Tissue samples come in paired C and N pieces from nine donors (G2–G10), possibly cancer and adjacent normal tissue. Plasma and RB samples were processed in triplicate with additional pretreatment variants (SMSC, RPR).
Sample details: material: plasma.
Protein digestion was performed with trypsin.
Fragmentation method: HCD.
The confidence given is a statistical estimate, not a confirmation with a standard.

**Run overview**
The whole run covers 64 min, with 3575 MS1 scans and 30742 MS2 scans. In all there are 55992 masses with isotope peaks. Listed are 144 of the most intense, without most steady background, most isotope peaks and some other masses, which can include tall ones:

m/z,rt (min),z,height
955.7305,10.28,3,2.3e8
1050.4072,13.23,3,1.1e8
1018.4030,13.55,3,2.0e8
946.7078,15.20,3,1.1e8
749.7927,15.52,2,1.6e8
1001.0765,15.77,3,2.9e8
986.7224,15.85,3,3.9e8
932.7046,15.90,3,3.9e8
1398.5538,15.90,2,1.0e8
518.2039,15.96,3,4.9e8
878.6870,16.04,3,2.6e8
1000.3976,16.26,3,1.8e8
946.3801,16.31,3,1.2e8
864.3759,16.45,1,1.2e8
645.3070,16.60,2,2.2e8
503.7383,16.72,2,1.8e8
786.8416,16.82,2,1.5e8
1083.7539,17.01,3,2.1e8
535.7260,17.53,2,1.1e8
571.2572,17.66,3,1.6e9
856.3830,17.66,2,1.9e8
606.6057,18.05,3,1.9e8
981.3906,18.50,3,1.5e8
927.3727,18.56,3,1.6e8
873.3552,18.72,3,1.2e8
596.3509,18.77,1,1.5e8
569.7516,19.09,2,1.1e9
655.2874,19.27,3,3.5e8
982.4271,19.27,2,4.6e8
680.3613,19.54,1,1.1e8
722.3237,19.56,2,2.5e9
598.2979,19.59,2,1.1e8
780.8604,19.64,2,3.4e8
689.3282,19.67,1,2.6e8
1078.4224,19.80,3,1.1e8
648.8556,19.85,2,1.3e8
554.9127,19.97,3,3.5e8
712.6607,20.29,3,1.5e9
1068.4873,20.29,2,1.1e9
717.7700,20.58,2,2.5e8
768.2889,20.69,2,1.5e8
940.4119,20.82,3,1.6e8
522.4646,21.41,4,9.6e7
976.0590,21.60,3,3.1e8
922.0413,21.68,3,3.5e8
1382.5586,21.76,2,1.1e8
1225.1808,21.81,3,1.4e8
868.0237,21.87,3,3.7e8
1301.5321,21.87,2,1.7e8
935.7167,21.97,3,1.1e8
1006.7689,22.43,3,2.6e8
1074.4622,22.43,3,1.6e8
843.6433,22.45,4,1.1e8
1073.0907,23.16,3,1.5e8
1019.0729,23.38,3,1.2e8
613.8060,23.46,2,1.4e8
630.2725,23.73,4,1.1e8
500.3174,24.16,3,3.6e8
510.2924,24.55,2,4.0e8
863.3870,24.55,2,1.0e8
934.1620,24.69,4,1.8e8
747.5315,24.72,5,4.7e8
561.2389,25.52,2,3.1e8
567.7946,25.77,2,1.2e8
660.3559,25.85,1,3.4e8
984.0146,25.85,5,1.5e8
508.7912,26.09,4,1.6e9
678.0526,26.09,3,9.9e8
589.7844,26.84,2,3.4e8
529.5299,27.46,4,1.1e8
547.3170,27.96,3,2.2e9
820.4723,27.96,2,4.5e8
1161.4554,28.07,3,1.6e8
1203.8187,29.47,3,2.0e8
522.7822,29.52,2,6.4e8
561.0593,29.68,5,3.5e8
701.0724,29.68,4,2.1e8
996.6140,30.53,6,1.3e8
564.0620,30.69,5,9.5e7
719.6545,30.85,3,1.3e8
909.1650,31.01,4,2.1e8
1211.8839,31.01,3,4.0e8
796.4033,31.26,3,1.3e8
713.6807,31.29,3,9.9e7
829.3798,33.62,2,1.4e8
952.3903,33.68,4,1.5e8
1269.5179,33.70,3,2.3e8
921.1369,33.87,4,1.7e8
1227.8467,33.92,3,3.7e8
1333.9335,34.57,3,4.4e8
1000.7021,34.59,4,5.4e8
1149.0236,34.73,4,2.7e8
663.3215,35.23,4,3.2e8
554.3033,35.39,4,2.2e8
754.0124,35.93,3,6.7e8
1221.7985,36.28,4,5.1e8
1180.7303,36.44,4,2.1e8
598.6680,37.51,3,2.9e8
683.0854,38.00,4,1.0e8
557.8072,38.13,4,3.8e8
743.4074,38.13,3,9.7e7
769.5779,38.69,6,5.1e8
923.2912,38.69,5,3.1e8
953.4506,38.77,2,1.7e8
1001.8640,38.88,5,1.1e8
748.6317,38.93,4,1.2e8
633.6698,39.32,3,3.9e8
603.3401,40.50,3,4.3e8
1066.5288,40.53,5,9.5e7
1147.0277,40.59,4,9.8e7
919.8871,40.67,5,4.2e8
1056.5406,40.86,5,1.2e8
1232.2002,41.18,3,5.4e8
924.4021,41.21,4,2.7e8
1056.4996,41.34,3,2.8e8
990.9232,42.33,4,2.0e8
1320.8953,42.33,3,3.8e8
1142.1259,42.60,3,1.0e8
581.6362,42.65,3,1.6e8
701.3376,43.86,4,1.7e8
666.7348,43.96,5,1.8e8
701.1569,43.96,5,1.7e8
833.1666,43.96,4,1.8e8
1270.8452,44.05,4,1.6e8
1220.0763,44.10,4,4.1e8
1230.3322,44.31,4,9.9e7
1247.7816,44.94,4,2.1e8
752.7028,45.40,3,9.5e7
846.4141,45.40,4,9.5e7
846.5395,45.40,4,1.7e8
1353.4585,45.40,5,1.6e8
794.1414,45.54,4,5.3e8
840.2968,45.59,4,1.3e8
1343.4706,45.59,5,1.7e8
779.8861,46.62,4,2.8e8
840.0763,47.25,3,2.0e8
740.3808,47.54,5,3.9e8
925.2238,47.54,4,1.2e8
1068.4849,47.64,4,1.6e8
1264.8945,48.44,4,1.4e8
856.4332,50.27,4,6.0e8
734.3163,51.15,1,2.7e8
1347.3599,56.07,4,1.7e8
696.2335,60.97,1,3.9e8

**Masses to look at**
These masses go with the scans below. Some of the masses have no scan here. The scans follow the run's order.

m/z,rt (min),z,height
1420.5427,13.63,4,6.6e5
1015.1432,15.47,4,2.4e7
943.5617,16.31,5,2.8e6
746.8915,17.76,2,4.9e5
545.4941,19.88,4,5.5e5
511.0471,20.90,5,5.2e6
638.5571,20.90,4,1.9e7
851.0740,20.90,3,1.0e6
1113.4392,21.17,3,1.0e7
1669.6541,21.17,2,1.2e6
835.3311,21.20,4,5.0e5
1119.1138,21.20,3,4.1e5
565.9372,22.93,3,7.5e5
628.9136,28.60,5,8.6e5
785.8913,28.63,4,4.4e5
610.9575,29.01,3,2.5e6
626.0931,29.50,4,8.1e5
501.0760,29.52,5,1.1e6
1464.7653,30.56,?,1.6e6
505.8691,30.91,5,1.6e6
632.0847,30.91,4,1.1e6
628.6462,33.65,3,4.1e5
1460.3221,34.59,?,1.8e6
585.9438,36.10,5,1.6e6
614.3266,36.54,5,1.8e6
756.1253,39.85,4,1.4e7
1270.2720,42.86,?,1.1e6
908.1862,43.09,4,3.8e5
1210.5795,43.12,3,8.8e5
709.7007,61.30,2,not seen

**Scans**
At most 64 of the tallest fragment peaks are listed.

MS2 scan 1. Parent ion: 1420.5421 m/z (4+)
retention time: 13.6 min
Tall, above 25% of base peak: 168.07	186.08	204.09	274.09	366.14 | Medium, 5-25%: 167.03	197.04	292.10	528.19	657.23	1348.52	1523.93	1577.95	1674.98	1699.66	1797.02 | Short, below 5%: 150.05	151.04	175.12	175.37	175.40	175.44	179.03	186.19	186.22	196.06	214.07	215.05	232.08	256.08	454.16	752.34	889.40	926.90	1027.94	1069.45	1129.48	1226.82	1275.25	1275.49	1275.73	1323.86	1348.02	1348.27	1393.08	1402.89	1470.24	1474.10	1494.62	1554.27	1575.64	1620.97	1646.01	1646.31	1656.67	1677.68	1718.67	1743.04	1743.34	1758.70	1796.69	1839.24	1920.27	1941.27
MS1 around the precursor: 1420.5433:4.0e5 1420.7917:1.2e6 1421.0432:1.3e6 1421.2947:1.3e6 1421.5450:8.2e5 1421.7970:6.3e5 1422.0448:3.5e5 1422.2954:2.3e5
Top hit: no peptide assigned

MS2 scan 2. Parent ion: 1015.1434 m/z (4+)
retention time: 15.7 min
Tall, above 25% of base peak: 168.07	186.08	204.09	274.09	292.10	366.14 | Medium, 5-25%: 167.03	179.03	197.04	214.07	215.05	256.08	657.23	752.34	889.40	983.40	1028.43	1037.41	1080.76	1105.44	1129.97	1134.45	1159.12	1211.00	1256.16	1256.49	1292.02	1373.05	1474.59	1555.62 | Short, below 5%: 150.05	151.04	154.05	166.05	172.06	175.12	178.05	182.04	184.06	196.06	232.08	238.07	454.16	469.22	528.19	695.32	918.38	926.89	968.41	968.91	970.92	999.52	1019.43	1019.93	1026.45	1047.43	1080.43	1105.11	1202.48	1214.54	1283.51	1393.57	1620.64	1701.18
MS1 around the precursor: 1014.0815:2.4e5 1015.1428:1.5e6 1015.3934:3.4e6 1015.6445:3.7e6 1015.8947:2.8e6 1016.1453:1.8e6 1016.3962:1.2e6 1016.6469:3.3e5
Top hit: none found

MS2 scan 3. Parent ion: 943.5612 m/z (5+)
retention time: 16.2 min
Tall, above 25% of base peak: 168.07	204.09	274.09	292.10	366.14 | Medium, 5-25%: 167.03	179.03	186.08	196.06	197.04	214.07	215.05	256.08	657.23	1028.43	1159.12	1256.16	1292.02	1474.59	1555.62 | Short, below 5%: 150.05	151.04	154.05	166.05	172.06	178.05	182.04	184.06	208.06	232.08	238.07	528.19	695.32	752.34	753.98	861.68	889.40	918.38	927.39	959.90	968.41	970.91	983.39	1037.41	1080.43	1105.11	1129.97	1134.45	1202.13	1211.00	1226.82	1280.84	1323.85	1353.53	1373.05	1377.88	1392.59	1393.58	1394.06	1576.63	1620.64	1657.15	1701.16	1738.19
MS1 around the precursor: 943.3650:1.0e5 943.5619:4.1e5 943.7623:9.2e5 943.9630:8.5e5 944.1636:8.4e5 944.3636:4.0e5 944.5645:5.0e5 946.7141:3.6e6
Top hit: no reliable match

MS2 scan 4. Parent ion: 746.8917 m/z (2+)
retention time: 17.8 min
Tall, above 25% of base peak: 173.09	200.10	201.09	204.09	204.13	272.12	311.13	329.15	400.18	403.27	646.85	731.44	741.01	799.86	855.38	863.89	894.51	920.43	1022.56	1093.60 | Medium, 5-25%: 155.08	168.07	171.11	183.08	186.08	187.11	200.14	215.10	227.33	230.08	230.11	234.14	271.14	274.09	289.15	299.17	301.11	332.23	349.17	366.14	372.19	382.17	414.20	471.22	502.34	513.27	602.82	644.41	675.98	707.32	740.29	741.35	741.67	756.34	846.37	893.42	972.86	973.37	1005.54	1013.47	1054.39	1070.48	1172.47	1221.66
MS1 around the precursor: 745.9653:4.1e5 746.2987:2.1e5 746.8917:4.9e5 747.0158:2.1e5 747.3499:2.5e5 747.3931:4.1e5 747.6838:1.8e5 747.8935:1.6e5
Top hit: AEAQAQYSAAVAKGK (confidence 99%)
Fragment matches: int(AV) at 171.11, a2 at 173.09, b2-H2O at 183.08, y2-NH3 at 187.11, int(AQ) at 200.10, int(AK) at 200.14, b2 at 201.09, y2 at 204.13, int(SAA) at 230.11, int(AQA) at 271.14, b3 at 272.12, int(EAQ-H2O) at 311.13, int(EAQ) at 329.15, y3 at 332.23, a4 at 372.19, b4-H2O at 382.17, b4 at 400.18, y4 at 403.27, b5 at 471.22, y5 at 502.34, y12-NH3++ at 602.82, y7 at 644.41, y13++ at 646.85, y8 at 731.44, y9 at 894.51, y10-NH3 at 1005.54, y10 at 1022.56, y11 at 1093.60, y12 at 1221.66

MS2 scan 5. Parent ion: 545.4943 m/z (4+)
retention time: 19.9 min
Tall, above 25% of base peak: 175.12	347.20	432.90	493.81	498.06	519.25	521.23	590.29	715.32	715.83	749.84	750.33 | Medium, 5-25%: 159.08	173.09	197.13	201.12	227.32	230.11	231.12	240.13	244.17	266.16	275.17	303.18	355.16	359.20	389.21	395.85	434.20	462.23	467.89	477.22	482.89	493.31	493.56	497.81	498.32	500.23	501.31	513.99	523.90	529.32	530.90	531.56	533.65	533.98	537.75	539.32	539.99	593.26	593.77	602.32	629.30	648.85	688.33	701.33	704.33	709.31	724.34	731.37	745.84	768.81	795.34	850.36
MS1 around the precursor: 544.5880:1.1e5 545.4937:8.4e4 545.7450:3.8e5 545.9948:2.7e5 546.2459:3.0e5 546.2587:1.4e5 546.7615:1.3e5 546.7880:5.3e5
Top hit: TC[Carbamidomethyl]NHPVPQHGGPFC[Carbamidomethyl]AGDATR (confidence 90%)
Fragment matches: y1 at 175.12, y3 at 347.20, b6++ at 355.16, b11+++ at 395.85, y4 at 462.23, b13+++ at 477.22, y5 at 519.25, y6 at 590.29, b11++ at 593.26, b11++ iso1 at 593.77, b6 at 709.31, b13++ at 715.32, b13++ iso1 at 715.83, b14++ at 795.34, b16-H2O++ at 850.36

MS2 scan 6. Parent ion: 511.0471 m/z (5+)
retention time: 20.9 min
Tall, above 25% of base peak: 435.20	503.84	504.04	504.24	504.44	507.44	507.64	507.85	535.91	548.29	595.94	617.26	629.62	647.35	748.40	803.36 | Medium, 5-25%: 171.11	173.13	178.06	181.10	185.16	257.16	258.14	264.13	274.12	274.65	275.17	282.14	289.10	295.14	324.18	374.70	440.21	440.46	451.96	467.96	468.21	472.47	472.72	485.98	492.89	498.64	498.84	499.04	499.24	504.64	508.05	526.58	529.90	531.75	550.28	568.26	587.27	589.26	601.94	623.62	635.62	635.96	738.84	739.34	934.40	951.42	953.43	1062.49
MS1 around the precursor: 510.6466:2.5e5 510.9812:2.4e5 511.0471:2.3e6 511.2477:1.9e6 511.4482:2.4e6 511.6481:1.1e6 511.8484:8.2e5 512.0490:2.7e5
Top hit: YRC[Carbamidomethyl]HPGYKPTTDEPTTVIC[Carbamidomethyl]QK (confidence 99%)
Fragment matches: y2-H2O at 257.16, y2-NH3 at 258.14, int(IC[Carbamidomethyl]) at 274.12, y4++ at 274.65, y2 at 275.17, int(C[Carbamidomethyl]Q) at 289.10, y5++ at 324.18, y6++ at 374.70, y3 at 435.20, b12+++ at 492.89, precursor-H2O^5 at 507.44, precursor-NH3^5 at 507.64, precursor-NH3^5 iso1 at 507.85, precursor-NH3^5 iso2 at 508.05, b8++ at 531.75, b13+++ at 535.91, y4 at 548.29, b14+++ at 568.26, a4 at 589.26, b15+++ at 601.94, b4 at 617.26, b16+++ at 635.62, b16+++ iso1 at 635.96, y5 at 647.35, b12++ at 738.84, b12++ iso1 at 739.34, y6 at 748.40, b13++ at 803.36, b7 at 934.40, b8 at 1062.49

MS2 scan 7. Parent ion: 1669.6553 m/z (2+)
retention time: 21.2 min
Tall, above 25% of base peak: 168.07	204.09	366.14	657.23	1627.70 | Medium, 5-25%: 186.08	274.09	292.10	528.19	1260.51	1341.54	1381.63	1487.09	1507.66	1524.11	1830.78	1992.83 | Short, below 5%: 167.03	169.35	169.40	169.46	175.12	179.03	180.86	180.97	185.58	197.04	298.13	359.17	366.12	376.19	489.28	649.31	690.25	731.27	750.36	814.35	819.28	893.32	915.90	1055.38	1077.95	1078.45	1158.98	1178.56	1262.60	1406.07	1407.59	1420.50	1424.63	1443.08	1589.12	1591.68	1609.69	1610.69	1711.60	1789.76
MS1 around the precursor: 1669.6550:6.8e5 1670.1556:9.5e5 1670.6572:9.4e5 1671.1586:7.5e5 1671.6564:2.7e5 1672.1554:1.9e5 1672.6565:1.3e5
Top hit: MDGASN[Glycan:HexNAc4Hex5NeuAc1]VTC[Carbamidomethyl]INSR (confidence 90%)
Fragment matches: HexNAc-2H2O at 168.07, y1 at 175.12, HexNAc-H2O at 186.08, HexNAc at 204.09, NeuAc-H2O at 274.09, NeuAc at 292.10, y3-NH3 at 359.17, HexHexNAc at 366.14, y3 at 376.19, y4 at 489.28, Hex2HexNAc at 528.19, y5 at 649.31, HexHexNAcNeuAc at 657.23, y6 at 750.36, Y1++ at 814.35, Y2++ at 915.90, Y4++ at 1077.95, Y4++ iso1 at 1078.45, Y5++ at 1158.98, y11 at 1178.56, Y0 at 1424.63, Y1 at 1627.70, Y2 at 1830.78, Y3 at 1992.83

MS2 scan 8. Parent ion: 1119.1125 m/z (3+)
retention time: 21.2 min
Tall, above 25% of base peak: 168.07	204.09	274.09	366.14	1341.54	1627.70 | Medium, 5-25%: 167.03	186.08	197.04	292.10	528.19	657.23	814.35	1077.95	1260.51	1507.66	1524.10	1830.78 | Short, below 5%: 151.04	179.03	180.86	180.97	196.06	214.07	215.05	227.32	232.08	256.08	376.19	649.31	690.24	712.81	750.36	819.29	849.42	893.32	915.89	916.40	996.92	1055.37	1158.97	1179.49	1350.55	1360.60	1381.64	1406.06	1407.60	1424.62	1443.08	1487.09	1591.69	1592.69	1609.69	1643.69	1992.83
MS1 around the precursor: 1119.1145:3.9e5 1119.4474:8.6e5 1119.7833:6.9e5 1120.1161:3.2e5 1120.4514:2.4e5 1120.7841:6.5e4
Top hit: MDGASNVTC[Carbamidomethyl]INSR, glycosylated (about 1931 Da of glycan, composition uncertain) (confidence 90%)
Fragment matches: HexNAc-2H2O at 168.07, HexNAc-H2O at 186.08, HexNAc at 204.09, HexHexNAc at 366.14, y3 at 376.19, Hex2HexNAc at 528.19, y5 at 649.31, Y0++ at 712.81, y6 at 750.36, Y1++ at 814.35, y7 at 849.42, Y2++ at 915.89, Y2++ iso1 at 916.40, Y3++ at 996.92, Y4++ at 1077.95, Y5++ at 1158.97, Y0 at 1424.62, Y1 at 1627.70, Y2 at 1830.78, Y3 at 1992.83

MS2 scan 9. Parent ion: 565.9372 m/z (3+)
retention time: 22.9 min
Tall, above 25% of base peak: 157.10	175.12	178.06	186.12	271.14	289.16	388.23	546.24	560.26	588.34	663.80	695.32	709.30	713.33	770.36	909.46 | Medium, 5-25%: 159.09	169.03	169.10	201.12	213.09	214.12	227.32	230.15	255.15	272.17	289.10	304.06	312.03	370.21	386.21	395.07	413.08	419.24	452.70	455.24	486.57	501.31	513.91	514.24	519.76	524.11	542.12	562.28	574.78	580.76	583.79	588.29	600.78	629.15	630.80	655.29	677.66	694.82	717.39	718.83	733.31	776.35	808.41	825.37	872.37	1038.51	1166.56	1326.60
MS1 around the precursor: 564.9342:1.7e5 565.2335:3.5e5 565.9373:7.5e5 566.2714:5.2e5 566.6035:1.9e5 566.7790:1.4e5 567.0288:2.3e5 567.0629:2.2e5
Top hit: GVNVC[Carbamidomethyl]QETC[Carbamidomethyl]TKMIR (confidence 99%)
Fragment matches: b2 at 157.10, y1 at 175.12, b3 at 271.14, b4 at 370.21, y3 at 419.24, y7++ at 455.24, y12+++ at 513.91, y12+++ iso1 at 514.24, y8++ at 519.76, precursor-NH3+++ at 560.26, y9-H2O++ at 574.78, y9++ at 583.79, y10-NH3++ at 655.29, y10++ at 663.80, y11++ at 713.33, y12++ at 770.36, y6 at 808.41, y7 at 909.46, y8 at 1038.51, y9 at 1166.56, y10 at 1326.60

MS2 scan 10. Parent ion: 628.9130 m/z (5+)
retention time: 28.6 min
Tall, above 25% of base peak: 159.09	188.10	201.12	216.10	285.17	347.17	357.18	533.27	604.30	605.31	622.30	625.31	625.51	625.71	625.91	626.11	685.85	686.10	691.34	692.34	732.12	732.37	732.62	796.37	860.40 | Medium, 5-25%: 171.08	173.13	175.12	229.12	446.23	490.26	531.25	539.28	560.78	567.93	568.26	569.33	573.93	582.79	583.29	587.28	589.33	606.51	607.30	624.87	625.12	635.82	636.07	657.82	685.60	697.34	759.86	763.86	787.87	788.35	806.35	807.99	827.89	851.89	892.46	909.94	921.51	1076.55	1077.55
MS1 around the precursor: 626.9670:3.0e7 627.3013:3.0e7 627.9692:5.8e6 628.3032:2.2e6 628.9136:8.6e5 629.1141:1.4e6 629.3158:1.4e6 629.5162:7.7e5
Top hit: NTWSILHTQGALVQGGYGHSSVYDHRTR (confidence 90%)
Fragment matches: immonium W at 159.09, y1 at 175.12, a2 at 188.10, b2 at 216.10, y4++ at 285.17, y14+++ at 531.25, y9++ at 560.78, y4 at 569.33, y15+++ at 573.93, b11++ at 605.31, precursor-H2O^5 at 625.31, precursor-NH3^5 at 625.51, precursor-NH3^5 iso1 at 625.71, precursor-NH3^5 iso2 at 625.91, precursor-NH3^5 iso3 at 626.11, y11++ at 657.82, y14++ at 796.37, y15-NH3++ at 851.89, y15++ at 860.40, y16++ at 909.94

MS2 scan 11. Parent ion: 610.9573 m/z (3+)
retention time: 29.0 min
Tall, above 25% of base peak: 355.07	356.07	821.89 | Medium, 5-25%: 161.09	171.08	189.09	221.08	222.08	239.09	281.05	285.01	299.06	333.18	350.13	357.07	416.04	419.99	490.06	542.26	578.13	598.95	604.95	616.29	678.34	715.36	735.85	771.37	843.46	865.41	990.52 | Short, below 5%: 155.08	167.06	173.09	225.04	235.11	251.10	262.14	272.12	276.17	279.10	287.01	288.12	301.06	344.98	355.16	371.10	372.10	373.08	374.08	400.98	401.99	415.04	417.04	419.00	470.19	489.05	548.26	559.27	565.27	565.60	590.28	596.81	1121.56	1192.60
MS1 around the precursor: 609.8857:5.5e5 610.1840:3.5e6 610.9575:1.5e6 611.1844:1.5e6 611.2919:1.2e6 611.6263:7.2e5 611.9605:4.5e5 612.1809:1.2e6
Top hit: TSTADYAMFKVGPEADK (confidence 99%)
Fragment matches: a2 at 161.09, b2-H2O at 171.08, b2 at 189.09, y2 at 262.14, b3-H2O at 272.12, int(TAD) at 288.12, y3 at 333.18, int(ADY) at 350.13, int(GPEA) at 355.16, y15+++ at 548.26, y5 at 559.27, y11++ at 596.81, precursor-H2O+++ at 604.95, y6 at 616.29, y12++ at 678.34, y7 at 715.36, y13++ at 735.85, y14++ at 771.37, y15++ at 821.89, y8 at 843.46, y16++ at 865.41, y9 at 990.52, y10 at 1121.56, y11 at 1192.60

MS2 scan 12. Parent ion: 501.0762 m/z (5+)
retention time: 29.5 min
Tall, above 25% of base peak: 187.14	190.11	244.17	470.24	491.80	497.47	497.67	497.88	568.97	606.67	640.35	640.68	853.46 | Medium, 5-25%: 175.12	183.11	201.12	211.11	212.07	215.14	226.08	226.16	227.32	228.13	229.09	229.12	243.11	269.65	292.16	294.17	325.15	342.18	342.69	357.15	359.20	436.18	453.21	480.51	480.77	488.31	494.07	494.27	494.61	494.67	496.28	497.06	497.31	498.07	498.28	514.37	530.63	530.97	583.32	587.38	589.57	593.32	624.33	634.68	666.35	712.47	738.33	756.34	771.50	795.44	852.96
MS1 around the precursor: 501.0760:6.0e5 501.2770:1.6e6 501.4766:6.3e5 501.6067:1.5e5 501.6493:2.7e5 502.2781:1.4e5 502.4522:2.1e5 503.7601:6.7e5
Top hit: INNQLTLDSNTKYFHKLNIPK (confidence 90%)
Fragment matches: int(LT-CO) at 187.14, int(LD-CO) at 201.12, b2-NH3 at 211.11, int(LT) at 215.14, y2-H2O at 226.16, b2 at 228.13, int(NN) at 229.09, int(LD) at 229.12, int(NQ) at 243.11, y2 at 244.17, int(KY) at 292.16, b3-NH3 at 325.15, b3 at 342.18, int(NNQ) at 357.15, b4-NH3 at 453.21, b4 at 470.24, precursor-H2O^5 at 497.47, precursor-NH3^5 at 497.67, precursor-NH3^5 iso1 at 497.88, precursor-NH3^5 iso2 at 498.07, precursor-NH3^5 iso3 at 498.28, y13+++ at 530.63, y14+++ at 568.97, b5 at 583.32, y15+++ at 606.67, y16+++ at 640.35, y16+++ iso1 at 640.68, b6-H2O at 666.35, y6 at 712.47, y13++ at 795.44, y14++ at 852.96, y14++ iso1 at 853.46

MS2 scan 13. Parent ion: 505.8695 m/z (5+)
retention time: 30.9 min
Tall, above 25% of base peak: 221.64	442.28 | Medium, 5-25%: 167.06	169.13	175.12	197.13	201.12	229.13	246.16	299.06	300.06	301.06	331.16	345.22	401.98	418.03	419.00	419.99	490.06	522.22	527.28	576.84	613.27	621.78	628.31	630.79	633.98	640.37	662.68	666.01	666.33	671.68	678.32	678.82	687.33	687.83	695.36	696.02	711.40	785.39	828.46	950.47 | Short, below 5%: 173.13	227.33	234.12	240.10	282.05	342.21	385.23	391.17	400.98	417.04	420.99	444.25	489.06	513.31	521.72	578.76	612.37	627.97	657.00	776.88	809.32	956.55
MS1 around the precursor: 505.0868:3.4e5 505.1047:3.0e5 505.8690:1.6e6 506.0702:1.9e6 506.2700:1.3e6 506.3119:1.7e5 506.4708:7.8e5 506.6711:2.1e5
Top hit: QEDMKGHFSISIPVKSDIAPVAR (confidence 90%)
Fragment matches: int(PV-CO) at 169.13, int(SI-CO) at 173.13, y1 at 175.12, int(PV) at 197.13, int(SI) at 201.12, y4++ at 221.64, y2-NH3 at 229.13, b2-H2O at 240.10, y2 at 246.16, int(KSD) at 331.16, y3 at 345.22, y4 at 442.28, int(KSDI) at 444.25, y5 at 513.31, b9-H2O++ at 521.72, b9-NH3++ at 522.22, int(PVKSD) at 527.28, y11++ at 576.84, b10-NH3++ at 578.76, b11-H2O++ at 621.78, b11++ at 630.79, b17+++ at 633.98, int(PVKSDI) at 640.37, b18+++ at 671.68, b12-H2O++ at 678.32, b12-NH3++ at 678.82, b12++ at 687.33, b12++ iso1 at 687.83, b19+++ at 695.36, b14-NH3++ at 776.88, b14++ at 785.39, b7-NH3 at 809.32, y8 at 828.46, b17++ at 950.47, y9 at 956.55

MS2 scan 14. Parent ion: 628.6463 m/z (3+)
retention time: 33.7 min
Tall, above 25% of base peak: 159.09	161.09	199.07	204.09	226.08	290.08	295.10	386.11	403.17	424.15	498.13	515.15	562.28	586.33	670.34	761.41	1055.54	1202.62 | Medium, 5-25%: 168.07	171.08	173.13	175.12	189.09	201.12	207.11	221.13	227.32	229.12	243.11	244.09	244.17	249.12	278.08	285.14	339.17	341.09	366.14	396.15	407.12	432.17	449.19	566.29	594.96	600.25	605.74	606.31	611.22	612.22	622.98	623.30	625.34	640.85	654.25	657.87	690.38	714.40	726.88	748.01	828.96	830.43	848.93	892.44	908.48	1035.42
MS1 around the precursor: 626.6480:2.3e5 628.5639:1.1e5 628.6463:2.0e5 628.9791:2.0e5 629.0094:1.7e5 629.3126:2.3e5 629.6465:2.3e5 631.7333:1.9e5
Top hit: TSDQIHFFFAKLNC[Carbamidomethyl]R (confidence 99%)
Fragment matches: a2 at 161.09, b2-H2O at 171.08, y1 at 175.12, b2 at 189.09, b4 at 432.17, y3 at 449.19, y4 at 562.28, y14+++ at 594.96, precursor-NH3+++ at 622.98, y10++ at 670.34, y5 at 690.38, y11++ at 726.88, y6 at 761.41, y7 at 908.48, y8 at 1055.54, y9 at 1202.62

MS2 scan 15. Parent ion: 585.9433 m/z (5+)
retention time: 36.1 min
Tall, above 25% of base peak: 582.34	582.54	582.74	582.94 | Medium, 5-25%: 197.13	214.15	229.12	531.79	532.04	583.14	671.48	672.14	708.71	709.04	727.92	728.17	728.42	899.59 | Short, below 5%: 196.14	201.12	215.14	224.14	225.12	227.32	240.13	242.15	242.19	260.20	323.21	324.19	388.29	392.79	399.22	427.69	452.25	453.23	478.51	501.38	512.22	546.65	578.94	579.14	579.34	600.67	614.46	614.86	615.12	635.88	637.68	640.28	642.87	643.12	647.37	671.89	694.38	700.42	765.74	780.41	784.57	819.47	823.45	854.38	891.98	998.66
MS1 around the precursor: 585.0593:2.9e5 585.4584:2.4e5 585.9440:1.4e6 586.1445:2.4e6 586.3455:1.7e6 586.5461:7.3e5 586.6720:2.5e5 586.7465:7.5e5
Top hit: QLVEIEKVVLHPNYHQVDIGLIKLK (confidence 90%)
Fragment matches: int(VE-CO) at 201.12, a2 at 214.15, b2-H2O at 224.14, b2-NH3 at 225.12, int(VE) at 229.12, b2 at 242.15, y2-H2O at 242.19, y2 at 260.20, b3-H2O at 323.21, b3-NH3 at 324.19, y3 at 388.29, y7++ at 392.79, int(DIGL) at 399.22, b4-H2O at 452.25, b4-NH3 at 453.23, y4 at 501.38, int(HPNY) at 512.22, y14+++ at 546.65, precursor-H2O^5 at 582.34, precursor-NH3^5 at 582.54, precursor-NH3^5 iso1 at 582.74, precursor-NH3^5 iso2 at 582.94, precursor-NH3^5 iso3 at 583.14, b15+++ at 600.67, y5 at 614.46, b11-H2O++ at 635.88, int(PNYHQ) at 640.28, y6 at 671.48, b6-H2O at 694.38, y7 at 784.57, y14++ at 819.47, b7-NH3 at 823.45, b15-NH3++ at 891.98, y8 at 899.59, y9 at 998.66

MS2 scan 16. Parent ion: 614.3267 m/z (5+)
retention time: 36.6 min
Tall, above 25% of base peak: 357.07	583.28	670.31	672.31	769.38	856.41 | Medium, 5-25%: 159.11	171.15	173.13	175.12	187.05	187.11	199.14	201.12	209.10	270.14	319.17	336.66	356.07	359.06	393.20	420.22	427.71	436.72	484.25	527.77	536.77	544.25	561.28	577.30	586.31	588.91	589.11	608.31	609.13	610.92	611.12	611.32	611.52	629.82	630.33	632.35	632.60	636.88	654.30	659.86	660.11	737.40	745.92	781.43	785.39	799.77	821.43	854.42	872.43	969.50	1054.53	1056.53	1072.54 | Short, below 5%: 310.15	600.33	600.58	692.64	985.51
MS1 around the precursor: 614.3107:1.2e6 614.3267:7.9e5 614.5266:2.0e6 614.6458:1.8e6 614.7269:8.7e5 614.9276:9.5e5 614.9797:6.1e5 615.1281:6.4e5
Top hit: AHTSFQISLTISYTGNRPASNM[Oxidation]VIVDVK with an M+2 precursor (confidence 50%) / AHTSFQISLTISYTGNRP[Oxidation]ASNMVIVDVK with an M+2 precursor (confidence 15%) / none of these (confidence 35%)
Fragment matches (best match): b2 at 209.10, b3 at 310.15, b6++ at 336.66, b7++ at 393.20, b8-H2O++ at 427.71, b8++ at 436.72, b9-H2O++ at 484.25, b5 at 544.25, b11++ at 600.33, b6-H2O at 654.30, b6 at 672.31, b7 at 785.39, b8-H2O at 854.42, b8 at 872.43, b9 at 985.51

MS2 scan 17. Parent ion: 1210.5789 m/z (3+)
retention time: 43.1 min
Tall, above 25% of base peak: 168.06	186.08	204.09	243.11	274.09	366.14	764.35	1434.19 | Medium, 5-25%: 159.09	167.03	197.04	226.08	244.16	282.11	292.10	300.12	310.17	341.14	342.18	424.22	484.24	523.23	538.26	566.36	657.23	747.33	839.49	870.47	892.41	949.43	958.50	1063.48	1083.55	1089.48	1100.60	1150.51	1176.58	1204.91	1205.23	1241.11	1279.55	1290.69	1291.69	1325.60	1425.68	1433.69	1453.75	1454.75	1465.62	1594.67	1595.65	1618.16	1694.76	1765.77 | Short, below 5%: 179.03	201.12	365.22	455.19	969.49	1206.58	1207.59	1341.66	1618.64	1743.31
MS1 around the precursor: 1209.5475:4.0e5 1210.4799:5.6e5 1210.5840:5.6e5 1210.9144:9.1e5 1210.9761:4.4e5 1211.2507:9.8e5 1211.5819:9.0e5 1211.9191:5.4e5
Top hit: NQVSLTCLVKGFYPSDIAVEWESNGQPENNYK (confidence 99%)
Fragment matches: immonium W at 159.09, b2-NH3 at 226.08, b2 at 243.11, int(PSD-H2O) at 282.11, int(PSD) at 300.12, y2 at 310.17, int(PEN) at 341.14, b3 at 342.18, y3 at 424.22, int(PENN) at 455.19, int(PSDIA) at 484.24, y9-H2O++ at 523.23, y4 at 538.26, y6-NH3 at 747.33, y6 at 764.35, y7 at 892.41, y8 at 949.43, b9 at 958.50, y9 at 1063.48, y10 at 1150.51, precursor-NH3+++ at 1204.91, precursor-NH3+++ iso1 at 1205.23, y11 at 1279.55, b12 at 1290.69, b12 iso1 at 1291.69, b26++ at 1433.69, y25-NH3++ at 1434.19, b13 at 1453.75, b13 iso1 at 1454.75, y12 at 1465.62, y13 at 1594.67

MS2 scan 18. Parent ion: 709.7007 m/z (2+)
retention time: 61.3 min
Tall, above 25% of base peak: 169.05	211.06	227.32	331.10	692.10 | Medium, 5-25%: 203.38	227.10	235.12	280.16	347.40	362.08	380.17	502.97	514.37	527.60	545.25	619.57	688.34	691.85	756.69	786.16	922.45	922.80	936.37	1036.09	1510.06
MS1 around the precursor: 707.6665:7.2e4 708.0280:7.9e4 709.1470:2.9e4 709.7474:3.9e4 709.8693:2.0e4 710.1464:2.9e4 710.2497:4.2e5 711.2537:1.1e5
Top hit: no reliable match

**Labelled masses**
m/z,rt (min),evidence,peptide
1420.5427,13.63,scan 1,not assigned
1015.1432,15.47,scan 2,not assigned
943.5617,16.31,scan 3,not assigned
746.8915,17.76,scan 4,AEAQAQYSAAVAKGK
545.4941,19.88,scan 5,TC[Carbamidomethyl]NHPVPQHGGPFC[Carbamidomethyl]AGDATR
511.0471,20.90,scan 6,YRC[Carbamidomethyl]HPGYKPTTDEPTTVIC[Carbamidomethyl]QK
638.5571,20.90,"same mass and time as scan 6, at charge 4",YRC[Carbamidomethyl]HPGYKPTTDEPTTVIC[Carbamidomethyl]QK
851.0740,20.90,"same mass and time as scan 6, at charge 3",YRC[Carbamidomethyl]HPGYKPTTDEPTTVIC[Carbamidomethyl]QK
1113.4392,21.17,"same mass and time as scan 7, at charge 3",MDGASN[Glycan:HexNAc4Hex5NeuAc1]VTC[Carbamidomethyl]INSR
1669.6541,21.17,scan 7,MDGASN[Glycan:HexNAc4Hex5NeuAc1]VTC[Carbamidomethyl]INSR
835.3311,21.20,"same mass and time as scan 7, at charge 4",MDGASN[Glycan:HexNAc4Hex5NeuAc1]VTC[Carbamidomethyl]INSR
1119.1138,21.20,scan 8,"MDGASNVTC[Carbamidomethyl]INSR with an N-glycan of about 1931 Da, composition not settled"
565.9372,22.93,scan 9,GVNVC[Carbamidomethyl]QETC[Carbamidomethyl]TKMIR
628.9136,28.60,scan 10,NTWSILHTQGALVQGGYGHSSVYDHRTR
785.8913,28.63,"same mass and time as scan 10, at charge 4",NTWSILHTQGALVQGGYGHSSVYDHRTR
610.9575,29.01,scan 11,TSTADYAMFKVGPEADK
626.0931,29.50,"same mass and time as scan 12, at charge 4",INNQLTLDSNTKYFHKLNIPK
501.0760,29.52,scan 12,INNQLTLDSNTKYFHKLNIPK
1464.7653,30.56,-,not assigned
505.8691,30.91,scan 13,QEDMKGHFSISIPVKSDIAPVAR
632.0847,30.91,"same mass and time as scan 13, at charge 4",QEDMKGHFSISIPVKSDIAPVAR
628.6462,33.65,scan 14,TSDQIHFFFAKLNC[Carbamidomethyl]R
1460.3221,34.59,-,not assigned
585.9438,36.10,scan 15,QLVEIEKVVLHPNYHQVDIGLIKLK
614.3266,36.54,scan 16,AHTSFQISLTISYTGNRPASNM[Oxidation]VIVDVK with an M+2 precursor (only a guess)
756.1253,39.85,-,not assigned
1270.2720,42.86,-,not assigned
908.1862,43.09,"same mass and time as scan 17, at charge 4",NQVSLTCLVKGFYPSDIAVEWESNGQPENNYK
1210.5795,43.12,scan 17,NQVSLTCLVKGFYPSDIAVEWESNGQPENNYK
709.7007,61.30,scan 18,not assigned